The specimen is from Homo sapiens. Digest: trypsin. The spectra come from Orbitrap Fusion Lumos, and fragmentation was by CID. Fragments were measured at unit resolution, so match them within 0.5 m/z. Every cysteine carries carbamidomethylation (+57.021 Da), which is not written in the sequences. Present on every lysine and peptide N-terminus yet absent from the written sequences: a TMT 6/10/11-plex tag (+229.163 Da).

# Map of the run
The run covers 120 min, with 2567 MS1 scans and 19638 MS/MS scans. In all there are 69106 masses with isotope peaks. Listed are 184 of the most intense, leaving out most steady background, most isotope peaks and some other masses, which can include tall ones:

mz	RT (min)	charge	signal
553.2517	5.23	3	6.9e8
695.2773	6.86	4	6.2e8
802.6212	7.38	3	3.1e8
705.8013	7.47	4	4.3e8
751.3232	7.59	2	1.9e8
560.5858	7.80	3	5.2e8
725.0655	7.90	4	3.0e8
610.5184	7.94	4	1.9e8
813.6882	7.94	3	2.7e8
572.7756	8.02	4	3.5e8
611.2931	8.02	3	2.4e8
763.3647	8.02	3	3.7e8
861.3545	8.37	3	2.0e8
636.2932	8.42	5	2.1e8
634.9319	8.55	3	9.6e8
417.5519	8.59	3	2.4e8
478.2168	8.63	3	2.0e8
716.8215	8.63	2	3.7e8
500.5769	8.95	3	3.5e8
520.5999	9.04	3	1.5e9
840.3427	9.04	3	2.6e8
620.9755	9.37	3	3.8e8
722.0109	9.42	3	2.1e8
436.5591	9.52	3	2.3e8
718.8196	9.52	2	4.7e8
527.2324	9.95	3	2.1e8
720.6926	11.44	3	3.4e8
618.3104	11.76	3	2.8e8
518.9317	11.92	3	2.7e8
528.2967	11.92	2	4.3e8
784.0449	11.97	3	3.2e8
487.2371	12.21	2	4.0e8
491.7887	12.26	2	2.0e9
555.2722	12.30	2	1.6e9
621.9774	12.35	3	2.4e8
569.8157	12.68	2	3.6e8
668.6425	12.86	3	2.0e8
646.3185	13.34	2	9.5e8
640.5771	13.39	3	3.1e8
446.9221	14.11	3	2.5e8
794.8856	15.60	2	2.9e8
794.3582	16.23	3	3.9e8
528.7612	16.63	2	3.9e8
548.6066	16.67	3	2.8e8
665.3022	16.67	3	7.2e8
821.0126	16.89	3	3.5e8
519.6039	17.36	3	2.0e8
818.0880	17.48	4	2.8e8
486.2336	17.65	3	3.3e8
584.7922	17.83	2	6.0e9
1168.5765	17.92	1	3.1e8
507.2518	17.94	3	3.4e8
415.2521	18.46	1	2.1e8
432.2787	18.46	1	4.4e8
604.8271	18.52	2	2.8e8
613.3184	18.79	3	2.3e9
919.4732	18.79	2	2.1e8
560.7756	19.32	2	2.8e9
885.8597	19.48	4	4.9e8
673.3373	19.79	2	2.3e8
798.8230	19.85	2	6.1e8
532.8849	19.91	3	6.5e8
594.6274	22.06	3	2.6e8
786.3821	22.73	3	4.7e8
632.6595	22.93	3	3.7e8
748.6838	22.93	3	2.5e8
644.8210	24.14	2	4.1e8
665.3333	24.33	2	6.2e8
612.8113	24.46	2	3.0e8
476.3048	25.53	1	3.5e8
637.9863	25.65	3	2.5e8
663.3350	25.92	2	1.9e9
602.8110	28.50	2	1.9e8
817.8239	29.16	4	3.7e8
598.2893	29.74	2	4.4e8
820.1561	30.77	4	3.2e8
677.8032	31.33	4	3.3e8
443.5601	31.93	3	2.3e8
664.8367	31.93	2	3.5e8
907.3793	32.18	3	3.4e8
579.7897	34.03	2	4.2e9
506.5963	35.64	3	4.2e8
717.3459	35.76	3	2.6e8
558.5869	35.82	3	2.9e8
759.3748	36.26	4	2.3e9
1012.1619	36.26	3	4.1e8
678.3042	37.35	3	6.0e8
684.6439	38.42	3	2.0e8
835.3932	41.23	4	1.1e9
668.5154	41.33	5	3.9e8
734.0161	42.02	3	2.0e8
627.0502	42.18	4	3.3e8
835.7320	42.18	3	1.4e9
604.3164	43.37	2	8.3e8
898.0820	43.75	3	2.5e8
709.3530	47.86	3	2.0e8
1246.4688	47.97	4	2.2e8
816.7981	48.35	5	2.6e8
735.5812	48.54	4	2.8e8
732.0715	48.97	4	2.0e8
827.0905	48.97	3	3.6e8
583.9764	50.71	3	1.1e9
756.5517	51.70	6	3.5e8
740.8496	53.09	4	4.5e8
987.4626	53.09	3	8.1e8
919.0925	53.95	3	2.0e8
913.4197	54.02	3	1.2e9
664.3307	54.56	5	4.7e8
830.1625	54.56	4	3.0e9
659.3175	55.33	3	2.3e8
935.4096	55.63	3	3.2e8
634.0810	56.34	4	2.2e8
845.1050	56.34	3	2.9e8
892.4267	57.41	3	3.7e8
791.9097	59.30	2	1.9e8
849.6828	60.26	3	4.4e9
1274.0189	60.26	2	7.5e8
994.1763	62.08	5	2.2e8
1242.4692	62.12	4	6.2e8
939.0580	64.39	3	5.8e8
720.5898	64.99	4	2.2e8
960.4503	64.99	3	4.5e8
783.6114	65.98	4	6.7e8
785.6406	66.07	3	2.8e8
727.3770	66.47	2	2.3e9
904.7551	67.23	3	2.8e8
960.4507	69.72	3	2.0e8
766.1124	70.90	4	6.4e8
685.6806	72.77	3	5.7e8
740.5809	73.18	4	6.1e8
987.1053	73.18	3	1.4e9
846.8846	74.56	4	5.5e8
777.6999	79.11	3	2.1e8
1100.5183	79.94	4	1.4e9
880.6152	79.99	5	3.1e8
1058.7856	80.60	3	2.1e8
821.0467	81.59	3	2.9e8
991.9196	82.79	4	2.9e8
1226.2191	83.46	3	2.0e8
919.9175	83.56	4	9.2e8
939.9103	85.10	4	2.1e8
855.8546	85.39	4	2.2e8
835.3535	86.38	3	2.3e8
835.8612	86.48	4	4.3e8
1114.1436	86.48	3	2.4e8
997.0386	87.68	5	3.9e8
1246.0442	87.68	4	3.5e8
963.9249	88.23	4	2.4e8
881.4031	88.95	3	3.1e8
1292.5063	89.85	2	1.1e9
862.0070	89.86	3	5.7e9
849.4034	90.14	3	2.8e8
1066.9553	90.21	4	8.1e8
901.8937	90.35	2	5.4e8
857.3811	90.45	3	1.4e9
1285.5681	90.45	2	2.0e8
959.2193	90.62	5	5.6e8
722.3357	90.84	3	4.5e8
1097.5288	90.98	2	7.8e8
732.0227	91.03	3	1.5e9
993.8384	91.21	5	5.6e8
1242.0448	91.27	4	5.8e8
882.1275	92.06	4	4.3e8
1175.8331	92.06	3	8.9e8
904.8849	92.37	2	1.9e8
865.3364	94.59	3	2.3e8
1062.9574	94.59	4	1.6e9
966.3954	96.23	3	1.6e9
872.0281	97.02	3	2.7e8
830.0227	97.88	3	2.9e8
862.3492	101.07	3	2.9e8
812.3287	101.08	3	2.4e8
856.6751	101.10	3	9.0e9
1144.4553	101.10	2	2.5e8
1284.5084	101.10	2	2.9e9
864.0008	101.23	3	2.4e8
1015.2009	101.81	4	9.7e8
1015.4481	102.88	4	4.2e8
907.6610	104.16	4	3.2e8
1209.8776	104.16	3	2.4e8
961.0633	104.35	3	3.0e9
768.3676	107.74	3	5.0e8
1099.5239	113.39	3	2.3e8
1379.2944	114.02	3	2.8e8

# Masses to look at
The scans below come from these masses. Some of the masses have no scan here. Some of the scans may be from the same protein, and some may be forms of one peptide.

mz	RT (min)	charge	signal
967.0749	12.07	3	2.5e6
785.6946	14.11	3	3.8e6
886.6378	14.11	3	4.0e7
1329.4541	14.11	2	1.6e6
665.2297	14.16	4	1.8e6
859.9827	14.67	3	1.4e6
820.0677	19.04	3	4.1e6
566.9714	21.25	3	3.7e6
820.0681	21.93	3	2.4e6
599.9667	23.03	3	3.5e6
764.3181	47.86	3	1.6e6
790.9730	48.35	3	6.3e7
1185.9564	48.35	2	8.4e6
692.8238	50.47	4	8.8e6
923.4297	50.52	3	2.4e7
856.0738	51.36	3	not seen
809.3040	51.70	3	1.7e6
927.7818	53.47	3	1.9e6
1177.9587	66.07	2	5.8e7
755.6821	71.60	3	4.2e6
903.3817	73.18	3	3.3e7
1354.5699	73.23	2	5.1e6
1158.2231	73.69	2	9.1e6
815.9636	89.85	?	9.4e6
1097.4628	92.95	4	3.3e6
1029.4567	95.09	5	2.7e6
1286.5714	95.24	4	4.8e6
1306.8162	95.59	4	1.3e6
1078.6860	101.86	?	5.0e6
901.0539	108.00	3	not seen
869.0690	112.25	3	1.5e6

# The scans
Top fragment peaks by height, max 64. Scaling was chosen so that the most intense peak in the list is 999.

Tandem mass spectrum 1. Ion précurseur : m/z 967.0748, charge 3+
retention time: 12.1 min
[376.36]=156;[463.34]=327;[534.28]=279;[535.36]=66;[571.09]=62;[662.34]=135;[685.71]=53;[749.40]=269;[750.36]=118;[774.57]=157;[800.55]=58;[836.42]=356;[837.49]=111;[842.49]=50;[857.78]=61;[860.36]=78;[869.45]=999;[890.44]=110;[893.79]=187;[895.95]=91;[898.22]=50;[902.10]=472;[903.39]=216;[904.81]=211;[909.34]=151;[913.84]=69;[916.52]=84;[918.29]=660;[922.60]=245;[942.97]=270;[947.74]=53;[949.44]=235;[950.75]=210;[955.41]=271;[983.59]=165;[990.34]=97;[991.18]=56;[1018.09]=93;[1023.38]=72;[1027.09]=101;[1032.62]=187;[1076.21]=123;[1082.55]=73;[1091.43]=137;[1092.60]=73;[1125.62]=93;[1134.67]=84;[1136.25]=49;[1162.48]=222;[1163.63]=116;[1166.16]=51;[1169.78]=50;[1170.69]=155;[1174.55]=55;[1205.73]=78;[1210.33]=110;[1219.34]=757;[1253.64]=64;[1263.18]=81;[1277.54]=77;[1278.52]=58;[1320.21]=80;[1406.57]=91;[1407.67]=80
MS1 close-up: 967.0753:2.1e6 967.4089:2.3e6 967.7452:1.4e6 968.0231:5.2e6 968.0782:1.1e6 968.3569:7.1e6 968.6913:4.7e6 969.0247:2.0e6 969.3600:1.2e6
Peptide call: SQNSQESTADES[Phospho]EDDMSSQASK
Probability correct: 0.99
Fragment annotation:
y1	376.36
y2	463.34
y3	534.28
y4	662.34
y5	749.40
y6	836.42
y8	1082.55
y13 2+	869.45
y14 2+	904.81
y15 2+	955.41
b6	903.39
b8	1091.43
b9	1162.48
b10	1277.54
b11	1406.57
b14 2+	909.34
b16 2+	1032.62
b17 2+	1076.21
b20 2+	1219.34
y7-H2O	949.44
y14-H2O 2+	895.95
b15-H3PO4 2+	918.29
b16-H3PO4 2+	983.59
b16-H2O 2+	1023.38
b17-H3PO4 2+	1027.09
b19-H3PO4 2+	1134.67
b19-H2O 2+	1174.55
b20-H3PO4 2+	1169.78
b21-H2O 2+	1253.64
y3 M+1	535.36
y5 M+1	750.36
y6 M+1	837.49
b8 M+1	1092.60
b9 M+1	1163.63
b10 M+1	1278.52
b11 M+1	1407.67

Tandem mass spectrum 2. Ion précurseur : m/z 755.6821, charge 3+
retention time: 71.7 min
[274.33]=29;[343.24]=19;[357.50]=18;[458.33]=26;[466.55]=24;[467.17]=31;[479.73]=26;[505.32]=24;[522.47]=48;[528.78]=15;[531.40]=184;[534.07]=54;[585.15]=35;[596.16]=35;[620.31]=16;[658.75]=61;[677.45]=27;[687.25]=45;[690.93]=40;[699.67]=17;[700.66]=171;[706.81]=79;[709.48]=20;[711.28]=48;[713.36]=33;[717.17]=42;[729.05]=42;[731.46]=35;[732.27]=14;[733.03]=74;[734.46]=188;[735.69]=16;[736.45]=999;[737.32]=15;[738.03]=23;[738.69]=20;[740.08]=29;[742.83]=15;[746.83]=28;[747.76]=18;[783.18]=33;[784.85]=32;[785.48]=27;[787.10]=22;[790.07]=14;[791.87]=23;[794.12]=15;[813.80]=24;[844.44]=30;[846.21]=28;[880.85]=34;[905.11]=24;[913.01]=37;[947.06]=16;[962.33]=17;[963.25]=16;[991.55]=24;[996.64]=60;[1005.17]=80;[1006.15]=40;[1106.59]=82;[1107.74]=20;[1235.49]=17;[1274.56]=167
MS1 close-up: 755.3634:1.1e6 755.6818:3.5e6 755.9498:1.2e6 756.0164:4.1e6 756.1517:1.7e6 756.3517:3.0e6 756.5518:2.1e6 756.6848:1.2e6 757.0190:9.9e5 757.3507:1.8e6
Peptide call: ILEDSGFDEQQEFRS[Phospho]R
Probability correct: 0.99
Fragment annotation:
y9	1274.56
y10 2+	711.28
y11 2+	740.08
b4	700.66
b6	844.44
b7	991.55
b8	1106.59
y4-H3PO4 2+	274.33
y8-H3PO4 2+	531.40
y11-H3PO4 2+	690.93
y12-H3PO4 2+	734.46
y13-H3PO4 2+	791.87
y15-H3PO4 2+	913.01
b8 M+1	1107.74

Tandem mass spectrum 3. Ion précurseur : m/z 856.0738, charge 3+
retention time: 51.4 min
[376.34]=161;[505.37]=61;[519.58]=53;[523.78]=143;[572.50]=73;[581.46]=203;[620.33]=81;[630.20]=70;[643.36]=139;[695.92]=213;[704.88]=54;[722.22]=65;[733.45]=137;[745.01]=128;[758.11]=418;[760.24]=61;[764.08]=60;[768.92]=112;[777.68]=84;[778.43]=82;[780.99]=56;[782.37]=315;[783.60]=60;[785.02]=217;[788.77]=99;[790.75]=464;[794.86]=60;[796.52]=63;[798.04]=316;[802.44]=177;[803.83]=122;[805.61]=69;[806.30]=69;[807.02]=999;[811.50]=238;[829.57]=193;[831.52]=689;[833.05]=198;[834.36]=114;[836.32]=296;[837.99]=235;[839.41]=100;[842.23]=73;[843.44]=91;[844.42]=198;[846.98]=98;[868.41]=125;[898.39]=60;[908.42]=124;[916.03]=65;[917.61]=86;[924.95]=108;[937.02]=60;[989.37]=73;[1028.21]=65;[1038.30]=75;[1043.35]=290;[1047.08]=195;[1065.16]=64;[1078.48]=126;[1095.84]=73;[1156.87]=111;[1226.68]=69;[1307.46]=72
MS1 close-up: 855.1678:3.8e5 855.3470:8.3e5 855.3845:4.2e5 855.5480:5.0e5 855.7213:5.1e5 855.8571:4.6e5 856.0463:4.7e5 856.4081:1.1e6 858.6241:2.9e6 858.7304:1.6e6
Peptide call: KQS[Phospho]FDDNDSEELEDK
Probability correct: 0.99
Fragment annotation:
y1	376.34
y3	620.33
y4	733.45
y7	1078.48
y9	1307.46
b8 2+	745.01
b9 2+	788.77
b5-H3PO4 2+	523.78
b6-H3PO4 2+	581.46
b8-H3PO4 2+	695.92
b10-H3PO4 2+	803.83
b11-H3PO4 2+	868.41
b11-H2O 2+	908.42
b12-H3PO4 2+	924.95
b13-H3PO4 2+	989.37
b14-H3PO4 2+	1047.08
b11 2+ or y13-H2O 2+	917.61

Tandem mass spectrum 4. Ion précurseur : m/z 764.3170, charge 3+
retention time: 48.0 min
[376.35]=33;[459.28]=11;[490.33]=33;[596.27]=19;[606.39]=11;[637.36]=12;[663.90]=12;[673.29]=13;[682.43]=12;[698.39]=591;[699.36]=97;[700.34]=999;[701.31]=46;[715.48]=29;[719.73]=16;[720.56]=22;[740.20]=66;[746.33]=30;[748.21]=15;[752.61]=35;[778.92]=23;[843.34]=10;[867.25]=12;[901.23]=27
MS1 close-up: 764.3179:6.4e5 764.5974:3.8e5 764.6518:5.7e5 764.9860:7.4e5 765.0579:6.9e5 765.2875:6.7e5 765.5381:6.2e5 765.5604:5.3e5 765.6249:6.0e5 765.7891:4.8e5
Peptide call: VEM[Oxidation]YS[Phospho]GSDDDDDFNK
Probability correct: 0.45
Lower-ranked matches: VEM[Oxidation]YSGS[Phospho]DDDDDFNK (0.40); other (0.15)
Too few site-determining ions to place the modification firmly.
Fragment annotation (best match):
y1	376.35
y2	490.33
y4	752.61
b13 2+	901.23
b12-H3PO4 2+	778.92

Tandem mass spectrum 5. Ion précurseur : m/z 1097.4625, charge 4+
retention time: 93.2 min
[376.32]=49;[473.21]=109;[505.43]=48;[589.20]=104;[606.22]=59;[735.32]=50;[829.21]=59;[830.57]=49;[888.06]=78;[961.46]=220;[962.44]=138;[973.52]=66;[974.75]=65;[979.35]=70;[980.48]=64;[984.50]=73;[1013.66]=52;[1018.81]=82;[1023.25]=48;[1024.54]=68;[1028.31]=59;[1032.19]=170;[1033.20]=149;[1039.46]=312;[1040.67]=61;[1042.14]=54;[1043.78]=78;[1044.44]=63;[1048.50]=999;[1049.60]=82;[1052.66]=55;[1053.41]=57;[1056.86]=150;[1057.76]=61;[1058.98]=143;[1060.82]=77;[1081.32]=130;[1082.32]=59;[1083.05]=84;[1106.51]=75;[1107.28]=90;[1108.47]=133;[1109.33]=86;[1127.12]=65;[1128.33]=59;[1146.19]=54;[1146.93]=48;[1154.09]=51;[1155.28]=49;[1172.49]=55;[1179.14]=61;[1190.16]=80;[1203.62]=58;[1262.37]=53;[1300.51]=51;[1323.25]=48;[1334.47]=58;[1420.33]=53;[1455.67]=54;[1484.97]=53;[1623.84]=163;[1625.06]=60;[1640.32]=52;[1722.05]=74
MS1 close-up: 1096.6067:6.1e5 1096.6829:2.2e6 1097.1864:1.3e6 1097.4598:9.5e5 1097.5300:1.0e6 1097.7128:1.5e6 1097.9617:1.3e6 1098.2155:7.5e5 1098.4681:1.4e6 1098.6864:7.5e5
Peptide call: EETPPPVEPEEEEDTEDAGLDDWEAMAS[Phospho]DEETEK
Probability correct: 0.70
Lower-ranked matches: EETPPPVEPEEEEDTEDAGLDDWEAMASDEET[Phospho]EK (0.10); EETPPPVEPEEEEDT[Phospho]EDAGLDDWEAMASDEETEK (0.05)
Too few site-determining ions to place the modification firmly.
Fragment annotation (best match):
y1	376.32
y2	505.43
y3	606.22
y4	735.32
y15 2+	1039.46
y26 2+	1640.32
b3	589.20
b8	1108.47
b10	1334.47
b18 2+	1127.12
b23 2+	1420.33
y7-H3PO4	1048.50
y16-H3PO4 2+	1018.81
b7-H2O or y6-H2O	961.46
y7-H3PO4 M+1	1049.60
b8 M+1	1109.33

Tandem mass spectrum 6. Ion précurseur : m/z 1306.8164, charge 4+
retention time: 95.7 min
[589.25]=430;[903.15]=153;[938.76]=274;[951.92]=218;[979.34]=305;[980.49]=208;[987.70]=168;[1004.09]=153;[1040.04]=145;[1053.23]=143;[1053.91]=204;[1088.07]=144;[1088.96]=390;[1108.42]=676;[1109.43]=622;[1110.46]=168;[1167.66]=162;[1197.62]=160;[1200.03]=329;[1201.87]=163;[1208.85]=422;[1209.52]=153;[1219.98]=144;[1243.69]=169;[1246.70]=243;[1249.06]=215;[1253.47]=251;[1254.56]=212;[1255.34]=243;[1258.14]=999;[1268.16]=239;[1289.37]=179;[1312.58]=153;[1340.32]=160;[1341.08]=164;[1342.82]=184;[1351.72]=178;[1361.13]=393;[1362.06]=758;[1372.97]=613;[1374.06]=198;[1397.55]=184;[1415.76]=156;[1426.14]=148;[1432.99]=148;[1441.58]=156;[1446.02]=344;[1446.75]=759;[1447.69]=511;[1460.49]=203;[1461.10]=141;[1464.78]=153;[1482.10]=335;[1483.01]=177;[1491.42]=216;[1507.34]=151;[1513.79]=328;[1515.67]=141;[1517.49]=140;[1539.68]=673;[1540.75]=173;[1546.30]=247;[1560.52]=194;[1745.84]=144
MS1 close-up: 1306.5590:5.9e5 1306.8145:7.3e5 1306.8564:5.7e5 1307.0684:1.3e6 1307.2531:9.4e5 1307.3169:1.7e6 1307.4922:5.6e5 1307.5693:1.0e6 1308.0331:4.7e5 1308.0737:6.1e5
Peptide call: EETPPPVEPEEEEDT[Phospho]EDAGLDDWEAMASDEET[Phospho]EKVEGNK at M+1
Probability correct: 0.40
Lower-ranked matches: EETPPPVEPEEEEDT[Phospho]EDAGLDDWEAMAS[Phospho]DEETEKVEGNK at M+1 (0.35); other (0.25)
Too few site-determining ions to place the modification firmly.
Fragment annotation (best match):
y12 2+	951.92
y19 2+	1361.13
y21 2+	1446.02
y22 2+	1482.10
y23 2+	1539.68
y30 3+	1340.32
y32 3+	1415.76
b3	589.25
b7	979.34
b8	1108.42
b23 2+	1460.49
b25 2+	1560.52
y12-H3PO4 2+	903.15
y14-H3PO4 2+	1004.09
b24-H2O 2+	1515.67
b7 M+1	980.49

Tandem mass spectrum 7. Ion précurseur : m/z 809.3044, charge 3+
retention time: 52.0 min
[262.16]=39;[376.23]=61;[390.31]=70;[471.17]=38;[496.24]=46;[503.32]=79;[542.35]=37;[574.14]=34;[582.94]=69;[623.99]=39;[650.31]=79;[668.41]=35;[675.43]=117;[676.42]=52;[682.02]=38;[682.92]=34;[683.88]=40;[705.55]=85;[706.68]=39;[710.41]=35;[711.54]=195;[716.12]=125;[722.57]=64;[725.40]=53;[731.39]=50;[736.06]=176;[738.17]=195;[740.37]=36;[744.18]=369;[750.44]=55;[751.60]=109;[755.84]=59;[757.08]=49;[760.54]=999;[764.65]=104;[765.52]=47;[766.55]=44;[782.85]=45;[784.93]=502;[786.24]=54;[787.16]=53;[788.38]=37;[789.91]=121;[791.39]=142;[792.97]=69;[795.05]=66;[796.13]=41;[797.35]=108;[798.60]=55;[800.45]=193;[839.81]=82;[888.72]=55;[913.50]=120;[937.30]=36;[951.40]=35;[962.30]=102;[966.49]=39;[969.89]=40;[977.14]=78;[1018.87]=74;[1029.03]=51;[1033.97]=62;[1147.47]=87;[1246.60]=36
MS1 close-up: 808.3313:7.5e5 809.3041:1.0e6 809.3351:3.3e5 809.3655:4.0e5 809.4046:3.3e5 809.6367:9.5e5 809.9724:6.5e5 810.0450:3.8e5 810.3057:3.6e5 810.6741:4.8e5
Peptide call: INS[Phospho]S[Phospho]GESGDES[Phospho]DEFLQSR
Probability correct: 0.70
Lower-ranked matches: INS[Phospho]SGES[Phospho]GDES[Phospho]DEFLQSR (0.05); other (0.25)
Too few site-determining ions to place the modification firmly.
Fragment annotation (best match):
y2	262.16
y4	503.32
y5	650.31
y11 2+	682.02
y12 2+	725.40
y13 2+	789.91
b4	791.39
b14 2+	962.30
b15 2+	1018.87
b5-H3PO4	750.44
b7-H3PO4	966.49
b13-H3PO4 2+	839.81
b14-H3PO4 2+	913.50
b15-H3PO4 2+	969.89

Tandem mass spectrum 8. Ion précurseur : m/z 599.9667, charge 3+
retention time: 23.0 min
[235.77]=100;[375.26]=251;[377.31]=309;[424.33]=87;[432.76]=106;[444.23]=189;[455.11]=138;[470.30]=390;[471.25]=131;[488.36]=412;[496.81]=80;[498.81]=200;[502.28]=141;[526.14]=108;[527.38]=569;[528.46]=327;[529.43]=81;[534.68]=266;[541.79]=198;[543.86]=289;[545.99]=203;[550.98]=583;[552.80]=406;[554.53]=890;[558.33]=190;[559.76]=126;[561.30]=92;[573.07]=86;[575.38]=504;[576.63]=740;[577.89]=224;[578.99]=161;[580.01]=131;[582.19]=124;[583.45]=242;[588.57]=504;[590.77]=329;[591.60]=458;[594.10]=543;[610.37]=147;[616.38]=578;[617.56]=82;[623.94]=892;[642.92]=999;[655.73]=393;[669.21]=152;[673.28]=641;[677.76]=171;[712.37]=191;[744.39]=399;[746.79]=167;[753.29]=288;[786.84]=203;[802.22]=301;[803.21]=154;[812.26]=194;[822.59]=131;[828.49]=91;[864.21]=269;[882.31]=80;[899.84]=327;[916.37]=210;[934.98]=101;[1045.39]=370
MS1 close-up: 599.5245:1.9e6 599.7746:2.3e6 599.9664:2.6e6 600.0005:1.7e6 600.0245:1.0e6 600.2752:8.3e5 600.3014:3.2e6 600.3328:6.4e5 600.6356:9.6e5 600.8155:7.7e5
Peptide call: VDNDENEHQLSLR
Probability correct: 0.99
Fragment annotation:
y3	375.26
y4	488.36
y5	616.38
y6	753.29
y6 2+	377.31
y7	882.31
y8 2+	498.81
y11 2+	677.76
b2	444.23
b3	558.33
b4	673.28
b5	802.22
b6	916.37
b7	1045.39
b8 2+	591.60
b9 2+	655.73
b10 2+	712.37
b12 2+	812.26
precursor-H2O 3+	594.10
y5 M+1	617.56
b5 M+1	803.21

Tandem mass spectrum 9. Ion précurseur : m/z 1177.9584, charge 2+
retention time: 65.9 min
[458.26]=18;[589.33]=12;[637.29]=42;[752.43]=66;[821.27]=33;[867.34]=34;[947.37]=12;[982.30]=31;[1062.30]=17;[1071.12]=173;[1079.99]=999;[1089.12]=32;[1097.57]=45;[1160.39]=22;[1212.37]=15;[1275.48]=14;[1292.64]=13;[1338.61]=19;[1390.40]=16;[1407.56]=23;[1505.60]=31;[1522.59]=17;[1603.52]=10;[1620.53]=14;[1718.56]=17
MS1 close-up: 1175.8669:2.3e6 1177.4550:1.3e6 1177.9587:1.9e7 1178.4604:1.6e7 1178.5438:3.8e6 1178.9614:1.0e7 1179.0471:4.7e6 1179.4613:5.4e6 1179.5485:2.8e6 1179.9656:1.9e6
Peptide call: VEMYS[Phospho]GS[Phospho]DDDDDFNK
Probability correct: 0.80
Lower-ranked matches: VEMY[Phospho]SGS[Phospho]DDDDDFNK (0.10); VEMY[Phospho]S[Phospho]GSDDDDDFNK (0.05)
Too few site-determining ions to place the modification firmly.
Fragment annotation (best match):
y3	637.29
y5	867.34
y6	982.30
y7	1097.57
b2	458.26
b3	589.33
b12	1718.56
y10-H3PO4	1338.61
b5-H3PO4	821.27
b8-H3PO4	1160.39
b9-H3PO4	1275.48
b10-H3PO4	1390.40
b12-H3PO4	1620.53

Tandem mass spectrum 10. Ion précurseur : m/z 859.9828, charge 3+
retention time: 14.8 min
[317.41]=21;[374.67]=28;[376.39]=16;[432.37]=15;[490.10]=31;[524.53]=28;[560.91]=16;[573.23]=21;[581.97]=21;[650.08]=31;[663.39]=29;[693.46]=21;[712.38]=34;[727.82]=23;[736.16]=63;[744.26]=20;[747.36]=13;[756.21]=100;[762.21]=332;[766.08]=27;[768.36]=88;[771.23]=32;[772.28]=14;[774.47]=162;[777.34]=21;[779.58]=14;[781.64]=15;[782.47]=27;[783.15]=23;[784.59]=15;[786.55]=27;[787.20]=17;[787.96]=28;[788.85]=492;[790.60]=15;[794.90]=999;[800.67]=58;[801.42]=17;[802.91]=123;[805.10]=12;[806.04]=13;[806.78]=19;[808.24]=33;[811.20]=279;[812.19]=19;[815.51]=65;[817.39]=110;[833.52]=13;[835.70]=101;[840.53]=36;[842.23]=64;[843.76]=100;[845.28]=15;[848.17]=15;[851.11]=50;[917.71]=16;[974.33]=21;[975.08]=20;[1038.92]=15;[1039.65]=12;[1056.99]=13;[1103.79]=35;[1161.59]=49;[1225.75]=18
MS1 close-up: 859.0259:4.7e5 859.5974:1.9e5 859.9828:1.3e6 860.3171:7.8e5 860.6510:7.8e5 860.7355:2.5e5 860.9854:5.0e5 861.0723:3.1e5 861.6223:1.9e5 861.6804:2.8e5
Peptide call: EMSS[Phospho]DS[Phospho]EYDS[Phospho]DDDRTK
Probability correct: 0.45
Lower-ranked matches: EMS[Phospho]SDS[Phospho]EYDS[Phospho]DDDRTK (0.35); EMS[Phospho]S[Phospho]DSEYDS[Phospho]DDDRTK (0.05); other (0.15)
Too few site-determining ions to place the modification firmly.
Fragment annotation (best match):
y3 2+	317.41
y7 2+	573.23
y9 2+	712.38
b10 2+	800.67
y7-H3PO4 2+	524.53
y8-H3PO4 2+	581.97
y9-H3PO4 2+	663.39
y10-H3PO4 2+	727.82
y11-H3PO4 2+	811.20

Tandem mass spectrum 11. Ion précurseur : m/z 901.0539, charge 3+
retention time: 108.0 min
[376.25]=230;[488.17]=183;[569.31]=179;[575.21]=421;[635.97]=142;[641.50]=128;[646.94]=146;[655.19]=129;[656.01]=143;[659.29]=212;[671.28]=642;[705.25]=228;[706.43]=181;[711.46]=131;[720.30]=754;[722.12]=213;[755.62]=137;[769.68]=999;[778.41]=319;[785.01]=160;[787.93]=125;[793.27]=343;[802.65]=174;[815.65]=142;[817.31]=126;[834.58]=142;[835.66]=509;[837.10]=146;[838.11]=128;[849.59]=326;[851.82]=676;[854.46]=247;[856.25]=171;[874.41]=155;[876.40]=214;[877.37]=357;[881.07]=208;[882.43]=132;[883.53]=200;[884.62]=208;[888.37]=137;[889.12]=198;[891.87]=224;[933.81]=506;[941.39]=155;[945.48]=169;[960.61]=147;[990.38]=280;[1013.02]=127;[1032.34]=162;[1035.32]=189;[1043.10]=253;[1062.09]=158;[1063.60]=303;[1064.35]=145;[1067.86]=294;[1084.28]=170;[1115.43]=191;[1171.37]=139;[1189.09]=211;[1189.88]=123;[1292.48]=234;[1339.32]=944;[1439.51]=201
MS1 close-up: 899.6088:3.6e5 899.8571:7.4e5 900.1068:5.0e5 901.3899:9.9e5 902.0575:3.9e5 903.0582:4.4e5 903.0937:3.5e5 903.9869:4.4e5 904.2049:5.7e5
Peptide call: LQLS[Phospho]DEES[Phospho]VFEEALM[Oxidation]SPDTR
Probability correct: 0.90
Fragment annotation:
y4	488.17
y5	575.21
y6	722.12
y7	835.66
y9	1035.32
b10 2+	769.68
b13 2+	933.81
b14 2+	990.38
b15 2+	1063.60
y6-NH3	705.25
y7-H2O	817.31
y8-H2O	888.37
b9-H3PO4	1292.48
b10-H3PO4 2+	720.30
b11-H3PO4 2+	785.01
b12-H3PO4 2+	849.59
b14-H3PO4 2+	941.39

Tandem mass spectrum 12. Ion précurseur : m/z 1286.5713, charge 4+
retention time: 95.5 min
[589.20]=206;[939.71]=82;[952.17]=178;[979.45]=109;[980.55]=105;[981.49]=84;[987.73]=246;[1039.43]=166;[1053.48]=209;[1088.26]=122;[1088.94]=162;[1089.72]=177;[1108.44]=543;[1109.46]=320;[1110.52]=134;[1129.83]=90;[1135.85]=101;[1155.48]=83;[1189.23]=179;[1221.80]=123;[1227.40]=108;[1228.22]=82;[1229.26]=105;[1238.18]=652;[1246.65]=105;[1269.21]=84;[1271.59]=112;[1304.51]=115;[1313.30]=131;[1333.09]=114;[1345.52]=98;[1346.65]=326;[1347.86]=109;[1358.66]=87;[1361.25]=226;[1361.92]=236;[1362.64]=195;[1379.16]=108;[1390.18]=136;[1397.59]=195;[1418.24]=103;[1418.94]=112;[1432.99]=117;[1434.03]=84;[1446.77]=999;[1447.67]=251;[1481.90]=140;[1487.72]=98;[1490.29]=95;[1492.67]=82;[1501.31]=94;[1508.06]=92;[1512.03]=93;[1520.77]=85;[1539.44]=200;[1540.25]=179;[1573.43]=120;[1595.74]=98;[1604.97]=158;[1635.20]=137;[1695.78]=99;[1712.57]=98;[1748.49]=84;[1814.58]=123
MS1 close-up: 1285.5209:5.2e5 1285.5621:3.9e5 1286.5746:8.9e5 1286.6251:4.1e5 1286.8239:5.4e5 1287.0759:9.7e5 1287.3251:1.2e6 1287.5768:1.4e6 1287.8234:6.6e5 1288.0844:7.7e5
Peptide call: EETPPPVEPEEEEDTEDAGLDDWEAMAS[Phospho]DEETEKVEGNK
Probability correct: 0.70
Lower-ranked matches: EETPPPVEPEEEEDTEDAGLDDWEAMASDEET[Phospho]EKVEGNK (0.20)
Too few site-determining ions to place the modification firmly.
Fragment annotation (best match):
y8	1362.64
y19 2+	1361.25
y22 2+	1481.90
y23 2+	1539.44
b3	589.20
b7	979.45
b8	1108.44
b19 2+	1155.48
y23-H3PO4 2+	1490.29
y29-H3PO4 3+	1238.18
b28-H2O 2+	1695.78
b8 M+1	1109.46

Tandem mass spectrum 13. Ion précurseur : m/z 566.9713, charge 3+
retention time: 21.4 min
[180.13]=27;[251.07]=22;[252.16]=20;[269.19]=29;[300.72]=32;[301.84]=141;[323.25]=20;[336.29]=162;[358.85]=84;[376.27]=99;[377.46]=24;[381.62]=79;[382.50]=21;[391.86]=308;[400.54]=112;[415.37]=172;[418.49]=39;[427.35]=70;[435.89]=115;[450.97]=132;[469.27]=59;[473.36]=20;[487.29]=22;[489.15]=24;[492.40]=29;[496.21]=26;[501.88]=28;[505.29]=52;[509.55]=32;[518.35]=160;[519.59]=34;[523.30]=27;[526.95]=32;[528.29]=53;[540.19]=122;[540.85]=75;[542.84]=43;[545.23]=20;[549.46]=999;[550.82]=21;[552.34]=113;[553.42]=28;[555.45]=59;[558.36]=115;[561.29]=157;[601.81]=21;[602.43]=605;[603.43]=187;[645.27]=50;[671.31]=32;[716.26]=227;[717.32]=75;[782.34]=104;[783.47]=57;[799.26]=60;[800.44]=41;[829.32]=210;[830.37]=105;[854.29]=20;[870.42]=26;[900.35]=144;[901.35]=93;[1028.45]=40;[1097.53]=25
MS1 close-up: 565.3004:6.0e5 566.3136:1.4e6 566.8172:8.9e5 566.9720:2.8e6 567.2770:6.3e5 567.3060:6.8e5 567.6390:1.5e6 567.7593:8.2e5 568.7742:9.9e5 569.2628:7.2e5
Peptide call: DGQDAIAQS[Dehydrated]PEK
Probability correct: 0.90
Fragment annotation:
y1	376.27
y2	505.29
y3	602.43
y3 2+	301.84
y4	671.31
y4 2+	336.29
y6	870.42
y6 2+	435.89
y7 2+	492.40
b4	645.27
b5	716.26
b5 2+	358.85
b6	829.32
b6 2+	415.37
b7	900.35
b7 2+	450.97
b8	1028.45
b9	1097.53
b9 2+	549.46
y2-H2O	487.29
y5-NH3	782.34
b9-H2O 2+	540.19
precursor-H2O 3+	561.29
y1 M+1	377.46
y3 M+1	603.43
b5 M+1	717.32
y5-NH3 M+1	783.47
b6 M+1	830.37
b7 M+1	901.35

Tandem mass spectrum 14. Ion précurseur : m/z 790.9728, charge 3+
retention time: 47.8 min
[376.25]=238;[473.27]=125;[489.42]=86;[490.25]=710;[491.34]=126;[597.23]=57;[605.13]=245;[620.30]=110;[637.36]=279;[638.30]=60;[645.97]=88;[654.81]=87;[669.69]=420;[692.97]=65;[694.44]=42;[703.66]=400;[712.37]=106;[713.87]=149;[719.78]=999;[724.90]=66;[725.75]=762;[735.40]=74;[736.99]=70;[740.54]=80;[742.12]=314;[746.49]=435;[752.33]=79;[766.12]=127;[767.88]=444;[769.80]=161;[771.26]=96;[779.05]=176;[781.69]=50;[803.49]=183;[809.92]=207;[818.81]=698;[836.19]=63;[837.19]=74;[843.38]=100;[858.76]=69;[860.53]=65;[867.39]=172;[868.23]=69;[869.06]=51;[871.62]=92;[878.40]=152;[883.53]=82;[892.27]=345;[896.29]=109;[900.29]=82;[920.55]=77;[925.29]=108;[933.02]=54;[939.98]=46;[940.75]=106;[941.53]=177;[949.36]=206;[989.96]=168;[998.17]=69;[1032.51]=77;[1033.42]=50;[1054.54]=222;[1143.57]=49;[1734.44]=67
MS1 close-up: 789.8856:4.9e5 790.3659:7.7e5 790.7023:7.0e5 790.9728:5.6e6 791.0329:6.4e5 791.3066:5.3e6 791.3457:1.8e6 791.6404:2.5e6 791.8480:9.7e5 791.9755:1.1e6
Peptide call: VEM[Oxidation]YS[Phospho]GS[Phospho]DDDDDFNK
Probability correct: 0.85
Lower-ranked matches: VEM[Oxidation]Y[Phospho]SGS[Phospho]DDDDDFNK (0.10); VEM[Oxidation]Y[Phospho]S[Phospho]GSDDDDDFNK (0.05)
Too few site-determining ions to place the modification firmly.
Fragment annotation (best match):
y1	376.25
y2	490.25
y3	637.36
y4	752.33
y5	867.39
y12 2+	883.53
b3	605.13
b12	1734.44
b13 2+	941.53
b14 2+	998.17
y2-NH3	473.27
y3-NH3	620.30
y4-NH3	735.40
y10-H3PO4 2+	669.69
b10-H3PO4 2+	703.66
b12-H3PO4 2+	818.81
b12-H2O 2+	858.76
b13-H3PO4 2+	892.27
b14-H3PO4 2+	949.36
y2 M+1	491.34
y3 M+1	638.30
y5 M+1	868.23

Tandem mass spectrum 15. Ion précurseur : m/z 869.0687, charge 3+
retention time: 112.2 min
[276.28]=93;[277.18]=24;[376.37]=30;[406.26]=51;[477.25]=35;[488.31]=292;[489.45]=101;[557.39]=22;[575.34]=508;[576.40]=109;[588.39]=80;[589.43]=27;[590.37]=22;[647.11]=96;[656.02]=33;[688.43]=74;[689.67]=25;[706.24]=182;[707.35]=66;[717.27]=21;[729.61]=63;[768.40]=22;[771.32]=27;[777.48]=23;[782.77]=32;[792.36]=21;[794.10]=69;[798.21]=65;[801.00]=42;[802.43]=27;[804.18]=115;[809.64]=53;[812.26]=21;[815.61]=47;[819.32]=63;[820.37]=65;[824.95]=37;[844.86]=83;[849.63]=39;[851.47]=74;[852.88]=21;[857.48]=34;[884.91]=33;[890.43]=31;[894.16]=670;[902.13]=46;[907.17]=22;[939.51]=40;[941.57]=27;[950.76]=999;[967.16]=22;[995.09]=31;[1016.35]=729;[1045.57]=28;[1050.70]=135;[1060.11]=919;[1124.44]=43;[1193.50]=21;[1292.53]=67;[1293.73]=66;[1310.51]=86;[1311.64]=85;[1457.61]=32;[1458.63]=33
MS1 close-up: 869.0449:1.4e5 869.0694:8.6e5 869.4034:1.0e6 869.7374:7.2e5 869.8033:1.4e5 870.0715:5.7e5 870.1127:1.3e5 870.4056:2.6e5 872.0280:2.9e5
Peptide call: LQLS[Phospho]DEESVFEEALMSPDTR
Probability correct: 0.98
Fragment annotation:
y2	276.28
y4	488.31
y5	575.34
y6	706.24
y7	819.32
y8	890.43
b7	1124.44
b9	1310.51
b10	1457.61
b10 2+	729.61
b11 2+	794.10
b13 2+	894.16
b14 2+	950.76
b15 2+	1016.35
y6-H2O	688.43
y7-NH3	802.43
b5-H3PO4	768.40
b8-H2O	1193.50
b12-H3PO4 2+	809.64
b13-H3PO4 2+	844.86
b15-H3PO4 2+	967.16
b16-H2O 2+	1050.70
y4 M+1	489.45
y5 M+1	576.40
y6 M+1	707.35
b9 M+1	1311.64
b10 M+1	1458.63

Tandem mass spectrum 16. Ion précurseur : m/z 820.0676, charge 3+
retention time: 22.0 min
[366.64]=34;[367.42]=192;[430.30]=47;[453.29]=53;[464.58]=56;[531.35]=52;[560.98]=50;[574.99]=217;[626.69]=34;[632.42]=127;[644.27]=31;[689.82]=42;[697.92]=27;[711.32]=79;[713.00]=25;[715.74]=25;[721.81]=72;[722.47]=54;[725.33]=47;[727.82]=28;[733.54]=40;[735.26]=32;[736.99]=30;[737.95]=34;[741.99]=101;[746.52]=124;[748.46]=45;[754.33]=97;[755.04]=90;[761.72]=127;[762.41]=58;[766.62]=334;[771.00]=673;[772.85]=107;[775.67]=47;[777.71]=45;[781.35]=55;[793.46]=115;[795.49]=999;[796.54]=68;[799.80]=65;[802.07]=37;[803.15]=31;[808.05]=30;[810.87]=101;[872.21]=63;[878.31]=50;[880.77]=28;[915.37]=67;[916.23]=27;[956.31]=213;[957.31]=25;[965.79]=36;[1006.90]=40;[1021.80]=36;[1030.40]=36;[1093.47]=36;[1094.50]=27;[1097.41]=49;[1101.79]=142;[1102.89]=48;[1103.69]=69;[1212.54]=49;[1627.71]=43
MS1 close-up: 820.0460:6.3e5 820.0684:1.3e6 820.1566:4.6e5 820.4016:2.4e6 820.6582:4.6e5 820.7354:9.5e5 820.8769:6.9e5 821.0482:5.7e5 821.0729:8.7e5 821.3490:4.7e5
Peptide call: AETPT[Phospho]AAEDDNEGDKK
Probability correct: 0.95
Fragment annotation:
y2	733.54
y2 2+	367.42
y4 2+	453.29
y6 2+	574.99
y7 2+	632.42
y8 2+	689.82
y9 2+	754.33
b2	430.30
b3	531.35
b11 2+	713.00
b5-H3PO4	711.32
b9-H3PO4	1097.41
b10-H3PO4	1212.54
b14-H3PO4	1627.71

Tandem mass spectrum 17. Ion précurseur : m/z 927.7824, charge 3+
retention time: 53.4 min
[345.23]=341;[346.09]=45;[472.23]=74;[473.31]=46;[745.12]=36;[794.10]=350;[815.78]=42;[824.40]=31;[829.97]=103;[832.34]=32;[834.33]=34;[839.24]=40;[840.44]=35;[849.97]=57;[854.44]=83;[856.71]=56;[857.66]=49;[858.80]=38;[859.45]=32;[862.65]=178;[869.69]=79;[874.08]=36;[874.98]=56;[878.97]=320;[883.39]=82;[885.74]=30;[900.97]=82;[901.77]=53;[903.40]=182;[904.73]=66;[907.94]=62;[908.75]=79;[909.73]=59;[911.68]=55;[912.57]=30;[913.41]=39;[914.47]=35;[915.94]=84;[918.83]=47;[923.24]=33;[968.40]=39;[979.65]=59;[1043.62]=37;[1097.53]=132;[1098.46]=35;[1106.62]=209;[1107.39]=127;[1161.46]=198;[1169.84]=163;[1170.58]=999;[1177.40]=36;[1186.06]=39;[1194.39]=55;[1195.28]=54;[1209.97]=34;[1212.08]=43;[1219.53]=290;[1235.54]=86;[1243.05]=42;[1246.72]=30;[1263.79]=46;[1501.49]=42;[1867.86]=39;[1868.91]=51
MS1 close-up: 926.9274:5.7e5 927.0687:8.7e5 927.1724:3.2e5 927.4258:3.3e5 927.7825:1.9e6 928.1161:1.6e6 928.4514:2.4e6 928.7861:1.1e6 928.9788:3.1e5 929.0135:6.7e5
Peptide call: DPGPPRPPAGATQDEELQGS[Phospho]PLSR
Probability correct: 0.98
Fragment annotation:
y4	472.23
y7	824.40
y15 2+	834.33
y22 2+	1170.58
y23 2+	1219.53
b1	345.23
b14 2+	794.10
b16 2+	923.24
b17 2+	979.65
y9-H3PO4	968.40
y22-H2O 2+	1161.46
b20-H3PO4 2+	1106.62
b22-H3PO4 2+	1212.08
y10-H3PO4 or b9-NH3	1097.53

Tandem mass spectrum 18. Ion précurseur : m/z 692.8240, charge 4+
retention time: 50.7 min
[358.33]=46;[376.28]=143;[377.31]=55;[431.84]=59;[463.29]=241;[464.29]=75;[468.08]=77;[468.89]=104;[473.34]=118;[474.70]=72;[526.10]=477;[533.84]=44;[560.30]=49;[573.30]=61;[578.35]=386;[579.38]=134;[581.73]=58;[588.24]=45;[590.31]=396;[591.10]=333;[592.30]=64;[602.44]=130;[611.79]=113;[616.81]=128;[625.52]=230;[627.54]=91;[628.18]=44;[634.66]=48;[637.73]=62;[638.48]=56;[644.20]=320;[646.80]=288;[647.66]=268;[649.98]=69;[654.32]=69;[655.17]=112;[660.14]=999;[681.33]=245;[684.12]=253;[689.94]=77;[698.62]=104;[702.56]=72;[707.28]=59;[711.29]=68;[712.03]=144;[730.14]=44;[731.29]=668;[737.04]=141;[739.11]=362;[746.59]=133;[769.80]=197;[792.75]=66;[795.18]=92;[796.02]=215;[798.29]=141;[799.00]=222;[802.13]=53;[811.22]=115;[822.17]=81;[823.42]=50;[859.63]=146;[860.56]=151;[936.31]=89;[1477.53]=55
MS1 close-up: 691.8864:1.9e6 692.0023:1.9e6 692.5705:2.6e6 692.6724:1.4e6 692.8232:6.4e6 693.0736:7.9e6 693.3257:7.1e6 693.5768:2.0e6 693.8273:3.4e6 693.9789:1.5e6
Peptide call: QSFDDNDS[Phospho]EELEDKDSK
Probability correct: 0.99
Fragment annotation:
y1	376.28
y2	463.29
y3	578.35
y5 2+	526.10
y6 2+	590.31
y7 2+	646.80
y8 2+	711.29
y8 3+	474.70
y10 2+	859.63
y11 3+	611.79
y12 3+	649.98
b4	707.28
b5	822.17
b6	936.31
b10 2+	739.11
b11 2+	795.18
y3-H2O	560.30
y8-H2O 2+	702.56
b9-H3PO4 2+	625.52
b10-H3PO4 2+	689.94
b11-H3PO4 2+	746.59
y2 M+1	464.29
y3 M+1	579.38

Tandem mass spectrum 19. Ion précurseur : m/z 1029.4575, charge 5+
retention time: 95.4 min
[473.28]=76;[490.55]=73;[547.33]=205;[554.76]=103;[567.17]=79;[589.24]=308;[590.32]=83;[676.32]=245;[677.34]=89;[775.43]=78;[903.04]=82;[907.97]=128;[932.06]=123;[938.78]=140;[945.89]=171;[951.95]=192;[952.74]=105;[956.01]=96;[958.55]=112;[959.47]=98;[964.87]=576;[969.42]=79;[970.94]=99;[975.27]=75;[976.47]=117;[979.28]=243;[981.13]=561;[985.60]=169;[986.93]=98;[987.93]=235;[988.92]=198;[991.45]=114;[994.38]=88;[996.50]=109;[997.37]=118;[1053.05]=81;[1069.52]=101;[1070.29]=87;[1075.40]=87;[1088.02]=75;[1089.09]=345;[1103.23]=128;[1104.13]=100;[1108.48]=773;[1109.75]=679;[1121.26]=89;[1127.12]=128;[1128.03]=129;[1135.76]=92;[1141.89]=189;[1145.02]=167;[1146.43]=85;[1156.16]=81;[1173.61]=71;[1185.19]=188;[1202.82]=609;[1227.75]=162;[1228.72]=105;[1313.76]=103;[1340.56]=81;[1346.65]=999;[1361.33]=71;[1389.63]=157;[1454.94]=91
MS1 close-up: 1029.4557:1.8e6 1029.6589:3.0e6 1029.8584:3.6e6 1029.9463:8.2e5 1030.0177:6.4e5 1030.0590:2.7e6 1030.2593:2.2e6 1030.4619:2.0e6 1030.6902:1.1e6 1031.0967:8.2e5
Peptide call: EETPPPVEPEEEEDTEDAGLDDWEAMAS[Phospho]DEETEKVEGNK
Probability correct: 0.60
Lower-ranked matches: EETPPPVEPEEEEDTEDAGLDDWEAMASDEET[Phospho]EKVEGNK (0.35)
Too few site-determining ions to place the modification firmly.
Fragment annotation (best match):
y3	547.33
y4	676.32
y5	775.43
y12 2+	951.95
y14 2+	1053.05
y19 2+	1361.33
y19 3+	907.97
y21 3+	964.87
y28 3+	1227.75
b3	589.24
b8	1108.48
b15 2+	969.42
y2-NH3	473.28
y12-H3PO4 2+	903.04
b19-H2O 2+	1146.43
b3 M+1	590.32
y4 M+1	677.34

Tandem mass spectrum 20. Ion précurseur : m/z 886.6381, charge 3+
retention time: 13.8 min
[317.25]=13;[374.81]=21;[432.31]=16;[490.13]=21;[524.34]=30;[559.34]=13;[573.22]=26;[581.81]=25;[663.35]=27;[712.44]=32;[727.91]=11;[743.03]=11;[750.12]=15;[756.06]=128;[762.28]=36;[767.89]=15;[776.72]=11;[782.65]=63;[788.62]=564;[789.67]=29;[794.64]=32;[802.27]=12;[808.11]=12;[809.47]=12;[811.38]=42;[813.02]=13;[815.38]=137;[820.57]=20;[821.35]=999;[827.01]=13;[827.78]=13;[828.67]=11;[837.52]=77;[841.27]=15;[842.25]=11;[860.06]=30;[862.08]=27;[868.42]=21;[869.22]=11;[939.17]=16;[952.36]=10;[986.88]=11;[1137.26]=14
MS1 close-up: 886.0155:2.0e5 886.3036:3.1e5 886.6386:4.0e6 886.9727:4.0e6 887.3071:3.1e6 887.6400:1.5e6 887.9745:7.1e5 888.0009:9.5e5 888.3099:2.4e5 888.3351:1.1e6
Peptide call: EMS[Phospho]S[Phospho]DS[Phospho]EYDS[Phospho]DDDRTK
Probability correct: 0.85
Lower-ranked matches: other (0.15)
Fragment annotation:
y4 2+	374.81
y7 2+	573.22
y9 2+	712.44
y7-H3PO4 2+	524.34
y8-H3PO4 2+	581.81
y9-H3PO4 2+	663.35
y11-H3PO4 2+	811.38

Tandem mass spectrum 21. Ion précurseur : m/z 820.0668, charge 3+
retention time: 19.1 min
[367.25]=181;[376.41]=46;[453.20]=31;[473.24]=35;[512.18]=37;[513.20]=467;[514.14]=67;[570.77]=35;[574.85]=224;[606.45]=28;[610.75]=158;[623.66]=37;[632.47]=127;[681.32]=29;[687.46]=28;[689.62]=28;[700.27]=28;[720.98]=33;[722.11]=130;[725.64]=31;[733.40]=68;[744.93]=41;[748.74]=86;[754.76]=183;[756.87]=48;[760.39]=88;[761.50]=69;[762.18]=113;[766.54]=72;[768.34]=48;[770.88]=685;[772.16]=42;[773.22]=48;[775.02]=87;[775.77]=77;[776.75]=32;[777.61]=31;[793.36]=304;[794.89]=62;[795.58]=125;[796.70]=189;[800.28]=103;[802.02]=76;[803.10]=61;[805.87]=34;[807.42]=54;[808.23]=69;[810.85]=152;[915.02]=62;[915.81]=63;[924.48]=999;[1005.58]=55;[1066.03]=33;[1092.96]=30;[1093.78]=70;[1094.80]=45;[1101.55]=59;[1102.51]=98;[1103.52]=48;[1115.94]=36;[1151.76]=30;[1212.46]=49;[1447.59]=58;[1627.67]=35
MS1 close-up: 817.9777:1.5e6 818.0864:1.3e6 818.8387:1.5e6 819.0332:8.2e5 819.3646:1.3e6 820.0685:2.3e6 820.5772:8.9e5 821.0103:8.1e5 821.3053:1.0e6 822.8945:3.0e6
The same precursor as scan 16, but 3 min earlier. A modification may sit on another residue here, which would move the fragments between the two sites. The peaks in common include scan 16's y2, y2 2+, y6 2+, y7 2+ and y9 2+.
Peptide call: AET[Phospho]PTAAEDDNEGDKK
Probability correct: 0.95
Fragment annotation:
y1	376.41
y2	733.40
y2 2+	367.25
y6 2+	574.85
y7 2+	632.47
y9 2+	754.76
y13 2+	924.48
b13 2+	805.87
y13-H2O 3+	610.75
b3-H3PO4	513.20
b10-H3PO4	1212.46
b12-H2O 2+	768.34
b13-H3PO4 2+	756.87
b13-H2O 2+	796.70
b14-H3PO4	1627.67
b3-H3PO4 M+1	514.14

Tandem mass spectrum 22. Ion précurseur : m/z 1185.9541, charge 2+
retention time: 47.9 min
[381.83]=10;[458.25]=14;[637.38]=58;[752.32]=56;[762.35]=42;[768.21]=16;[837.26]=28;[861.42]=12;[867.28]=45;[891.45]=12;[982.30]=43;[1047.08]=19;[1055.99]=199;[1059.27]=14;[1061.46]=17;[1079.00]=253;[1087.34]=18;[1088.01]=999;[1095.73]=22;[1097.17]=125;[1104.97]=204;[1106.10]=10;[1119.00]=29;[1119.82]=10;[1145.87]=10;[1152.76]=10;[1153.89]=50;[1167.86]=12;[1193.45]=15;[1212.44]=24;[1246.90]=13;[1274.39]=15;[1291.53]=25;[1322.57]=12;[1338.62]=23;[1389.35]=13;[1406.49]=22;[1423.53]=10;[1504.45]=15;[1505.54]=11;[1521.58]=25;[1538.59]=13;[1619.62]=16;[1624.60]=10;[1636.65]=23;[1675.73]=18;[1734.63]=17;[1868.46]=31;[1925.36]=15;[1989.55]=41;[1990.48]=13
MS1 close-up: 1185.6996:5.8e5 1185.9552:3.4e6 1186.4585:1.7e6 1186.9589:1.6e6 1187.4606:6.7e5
The same neutral mass as scan 14, at another charge and at about the same time. Recurring here: scan 14's y3, y4 and y5.
Peptide call: VEM[Oxidation]YS[Phospho]GS[Phospho]DDDDDFNK
Probability correct: 0.98
Fragment annotation:
y3	637.38
y4	752.32
y5	867.28
y6	982.30
y7	1097.17
y8	1212.44
b9	1389.35
y10-H3PO4	1338.62
y11-H3PO4	1505.54
b5-H3PO4	837.26
b9-H3PO4	1291.53
b10-H3PO4	1406.49
b11-H3PO4	1521.58
b12-H3PO4	1636.65

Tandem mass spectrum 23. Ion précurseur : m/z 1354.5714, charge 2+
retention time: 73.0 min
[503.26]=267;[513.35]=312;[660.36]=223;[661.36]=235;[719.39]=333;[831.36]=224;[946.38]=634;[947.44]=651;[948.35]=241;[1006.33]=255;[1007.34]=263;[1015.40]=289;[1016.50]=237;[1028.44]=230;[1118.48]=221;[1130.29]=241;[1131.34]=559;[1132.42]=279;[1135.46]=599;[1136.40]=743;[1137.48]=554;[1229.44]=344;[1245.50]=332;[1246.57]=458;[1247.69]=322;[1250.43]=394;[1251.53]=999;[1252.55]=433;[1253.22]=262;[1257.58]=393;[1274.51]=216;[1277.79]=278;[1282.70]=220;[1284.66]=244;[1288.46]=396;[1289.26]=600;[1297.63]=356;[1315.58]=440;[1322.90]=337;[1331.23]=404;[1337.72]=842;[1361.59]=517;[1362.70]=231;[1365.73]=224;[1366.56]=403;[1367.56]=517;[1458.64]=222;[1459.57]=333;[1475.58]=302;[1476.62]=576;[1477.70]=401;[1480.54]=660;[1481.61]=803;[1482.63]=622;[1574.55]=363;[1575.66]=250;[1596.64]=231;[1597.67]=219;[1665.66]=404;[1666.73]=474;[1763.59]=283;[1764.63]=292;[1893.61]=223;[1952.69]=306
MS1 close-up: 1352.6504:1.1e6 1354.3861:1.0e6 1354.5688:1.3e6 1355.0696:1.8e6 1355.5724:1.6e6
Peptide call: PSVFGNDS[Phospho]DDDDETSVSESLQR
Probability correct: 0.99
Fragment annotation:
y4	503.26
y6	719.39
y9	1006.33
y10	1135.46
y11	1250.43
y12	1365.73
y13	1480.54
b3	513.35
b4	660.36
b6	831.36
b7	946.38
b11	1458.64
y10-NH3	1118.48
y17-H3PO4	1893.61
y17-H3PO4 2+	947.44
b8-H3PO4	1015.40
b9-H3PO4	1130.29
b10-H3PO4	1245.50
b12-H3PO4	1475.58
b8-H3PO4 M+1	1016.50

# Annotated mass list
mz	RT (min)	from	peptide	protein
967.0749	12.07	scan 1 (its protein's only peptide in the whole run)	SQNSQESTADES[Phospho]EDDMSSQASK	FANCD2 (rests on one peptide)
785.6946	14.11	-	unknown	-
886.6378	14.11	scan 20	EMS[Phospho]S[Phospho]DS[Phospho]EYDS[Phospho]DDDRTK	EIF5B
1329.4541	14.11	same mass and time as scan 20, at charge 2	EMS[Phospho]S[Phospho]DS[Phospho]EYDS[Phospho]DDDRTK	EIF5B
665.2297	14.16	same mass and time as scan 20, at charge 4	EMS[Phospho]S[Phospho]DS[Phospho]EYDS[Phospho]DDDRTK	EIF5B
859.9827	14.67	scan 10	EMSS[Phospho]DS[Phospho]EYDS[Phospho]DDDRTK (site uncertain)	EIF5B
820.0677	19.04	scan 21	AET[Phospho]PTAAEDDNEGDKK	EIF5B
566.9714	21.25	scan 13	DGQDAIAQS[Dehydrated]PEK	SLTM
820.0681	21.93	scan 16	AETPT[Phospho]AAEDDNEGDKK	EIF5B
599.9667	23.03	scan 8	VDNDENEHQLSLR	NPM1
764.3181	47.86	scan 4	VEM[Oxidation]YS[Phospho]GSDDDDDFNK (site uncertain)	EIF5B
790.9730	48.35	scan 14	VEM[Oxidation]YS[Phospho]GS[Phospho]DDDDDFNK (site uncertain)	EIF5B
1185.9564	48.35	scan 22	VEM[Oxidation]YS[Phospho]GS[Phospho]DDDDDFNK	EIF5B
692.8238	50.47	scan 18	QSFDDNDS[Phospho]EELEDKDSK	EIF5B
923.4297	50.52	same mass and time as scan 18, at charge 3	QSFDDNDS[Phospho]EELEDKDSK	EIF5B
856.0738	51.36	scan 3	KQS[Phospho]FDDNDSEELEDK	EIF5B
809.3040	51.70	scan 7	INS[Phospho]S[Phospho]GESGDES[Phospho]DEFLQSR (uncertain)	EIF5B, if the peptide is right
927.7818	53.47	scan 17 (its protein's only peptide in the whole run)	DPGPPRPPAGATQDEELQGS[Phospho]PLSR	PLEKHG4 (rests on one peptide)
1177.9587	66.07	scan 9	VEMYS[Phospho]GS[Phospho]DDDDDFNK (site uncertain)	EIF5B
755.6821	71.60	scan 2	ILEDSGFDEQQEFRS[Phospho]R	TBC1D4
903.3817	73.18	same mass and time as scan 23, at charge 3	PSVFGNDS[Phospho]DDDDETSVSESLQR	NSRP1
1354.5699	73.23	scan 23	PSVFGNDS[Phospho]DDDDETSVSESLQR	NSRP1
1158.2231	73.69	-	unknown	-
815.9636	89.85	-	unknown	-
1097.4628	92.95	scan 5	EETPPPVEPEEEEDTEDAGLDDWEAMAS[Phospho]DEETEK (site uncertain)	EIF5B
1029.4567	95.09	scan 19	EETPPPVEPEEEEDTEDAGLDDWEAMAS[Phospho]DEETEKVEGNK (site uncertain)	EIF5B
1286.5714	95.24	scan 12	EETPPPVEPEEEEDTEDAGLDDWEAMAS[Phospho]DEETEKVEGNK (site uncertain)	EIF5B
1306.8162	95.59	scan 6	EETPPPVEPEEEEDT[Phospho]EDAGLDDWEAMASDEET[Phospho]EKVEGNK at M+1 (only a guess)	EIF5B, if the peptide is right
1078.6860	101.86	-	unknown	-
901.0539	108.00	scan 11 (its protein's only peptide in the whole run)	LQLS[Phospho]DEES[Phospho]VFEEALM[Oxidation]SPDTR	PHLDB2 (rests on one peptide)
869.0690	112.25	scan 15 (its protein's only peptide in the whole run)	LQLS[Phospho]DEESVFEEALMSPDTR	PHLDB2 (rests on one peptide)

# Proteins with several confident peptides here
- Scans 3, 4, 5, 9, 10, 12, 14, 16, 18, 19, 20, 21 and 22: 7 peptides of Eukaryotic translation initiation factor 5B (EIF5B, O60841). These scans cover residues 105-122, 131-145, 299-314, 484-522 and 586-601 of its 1220 residues. Scans 6 and 7 may belong here too.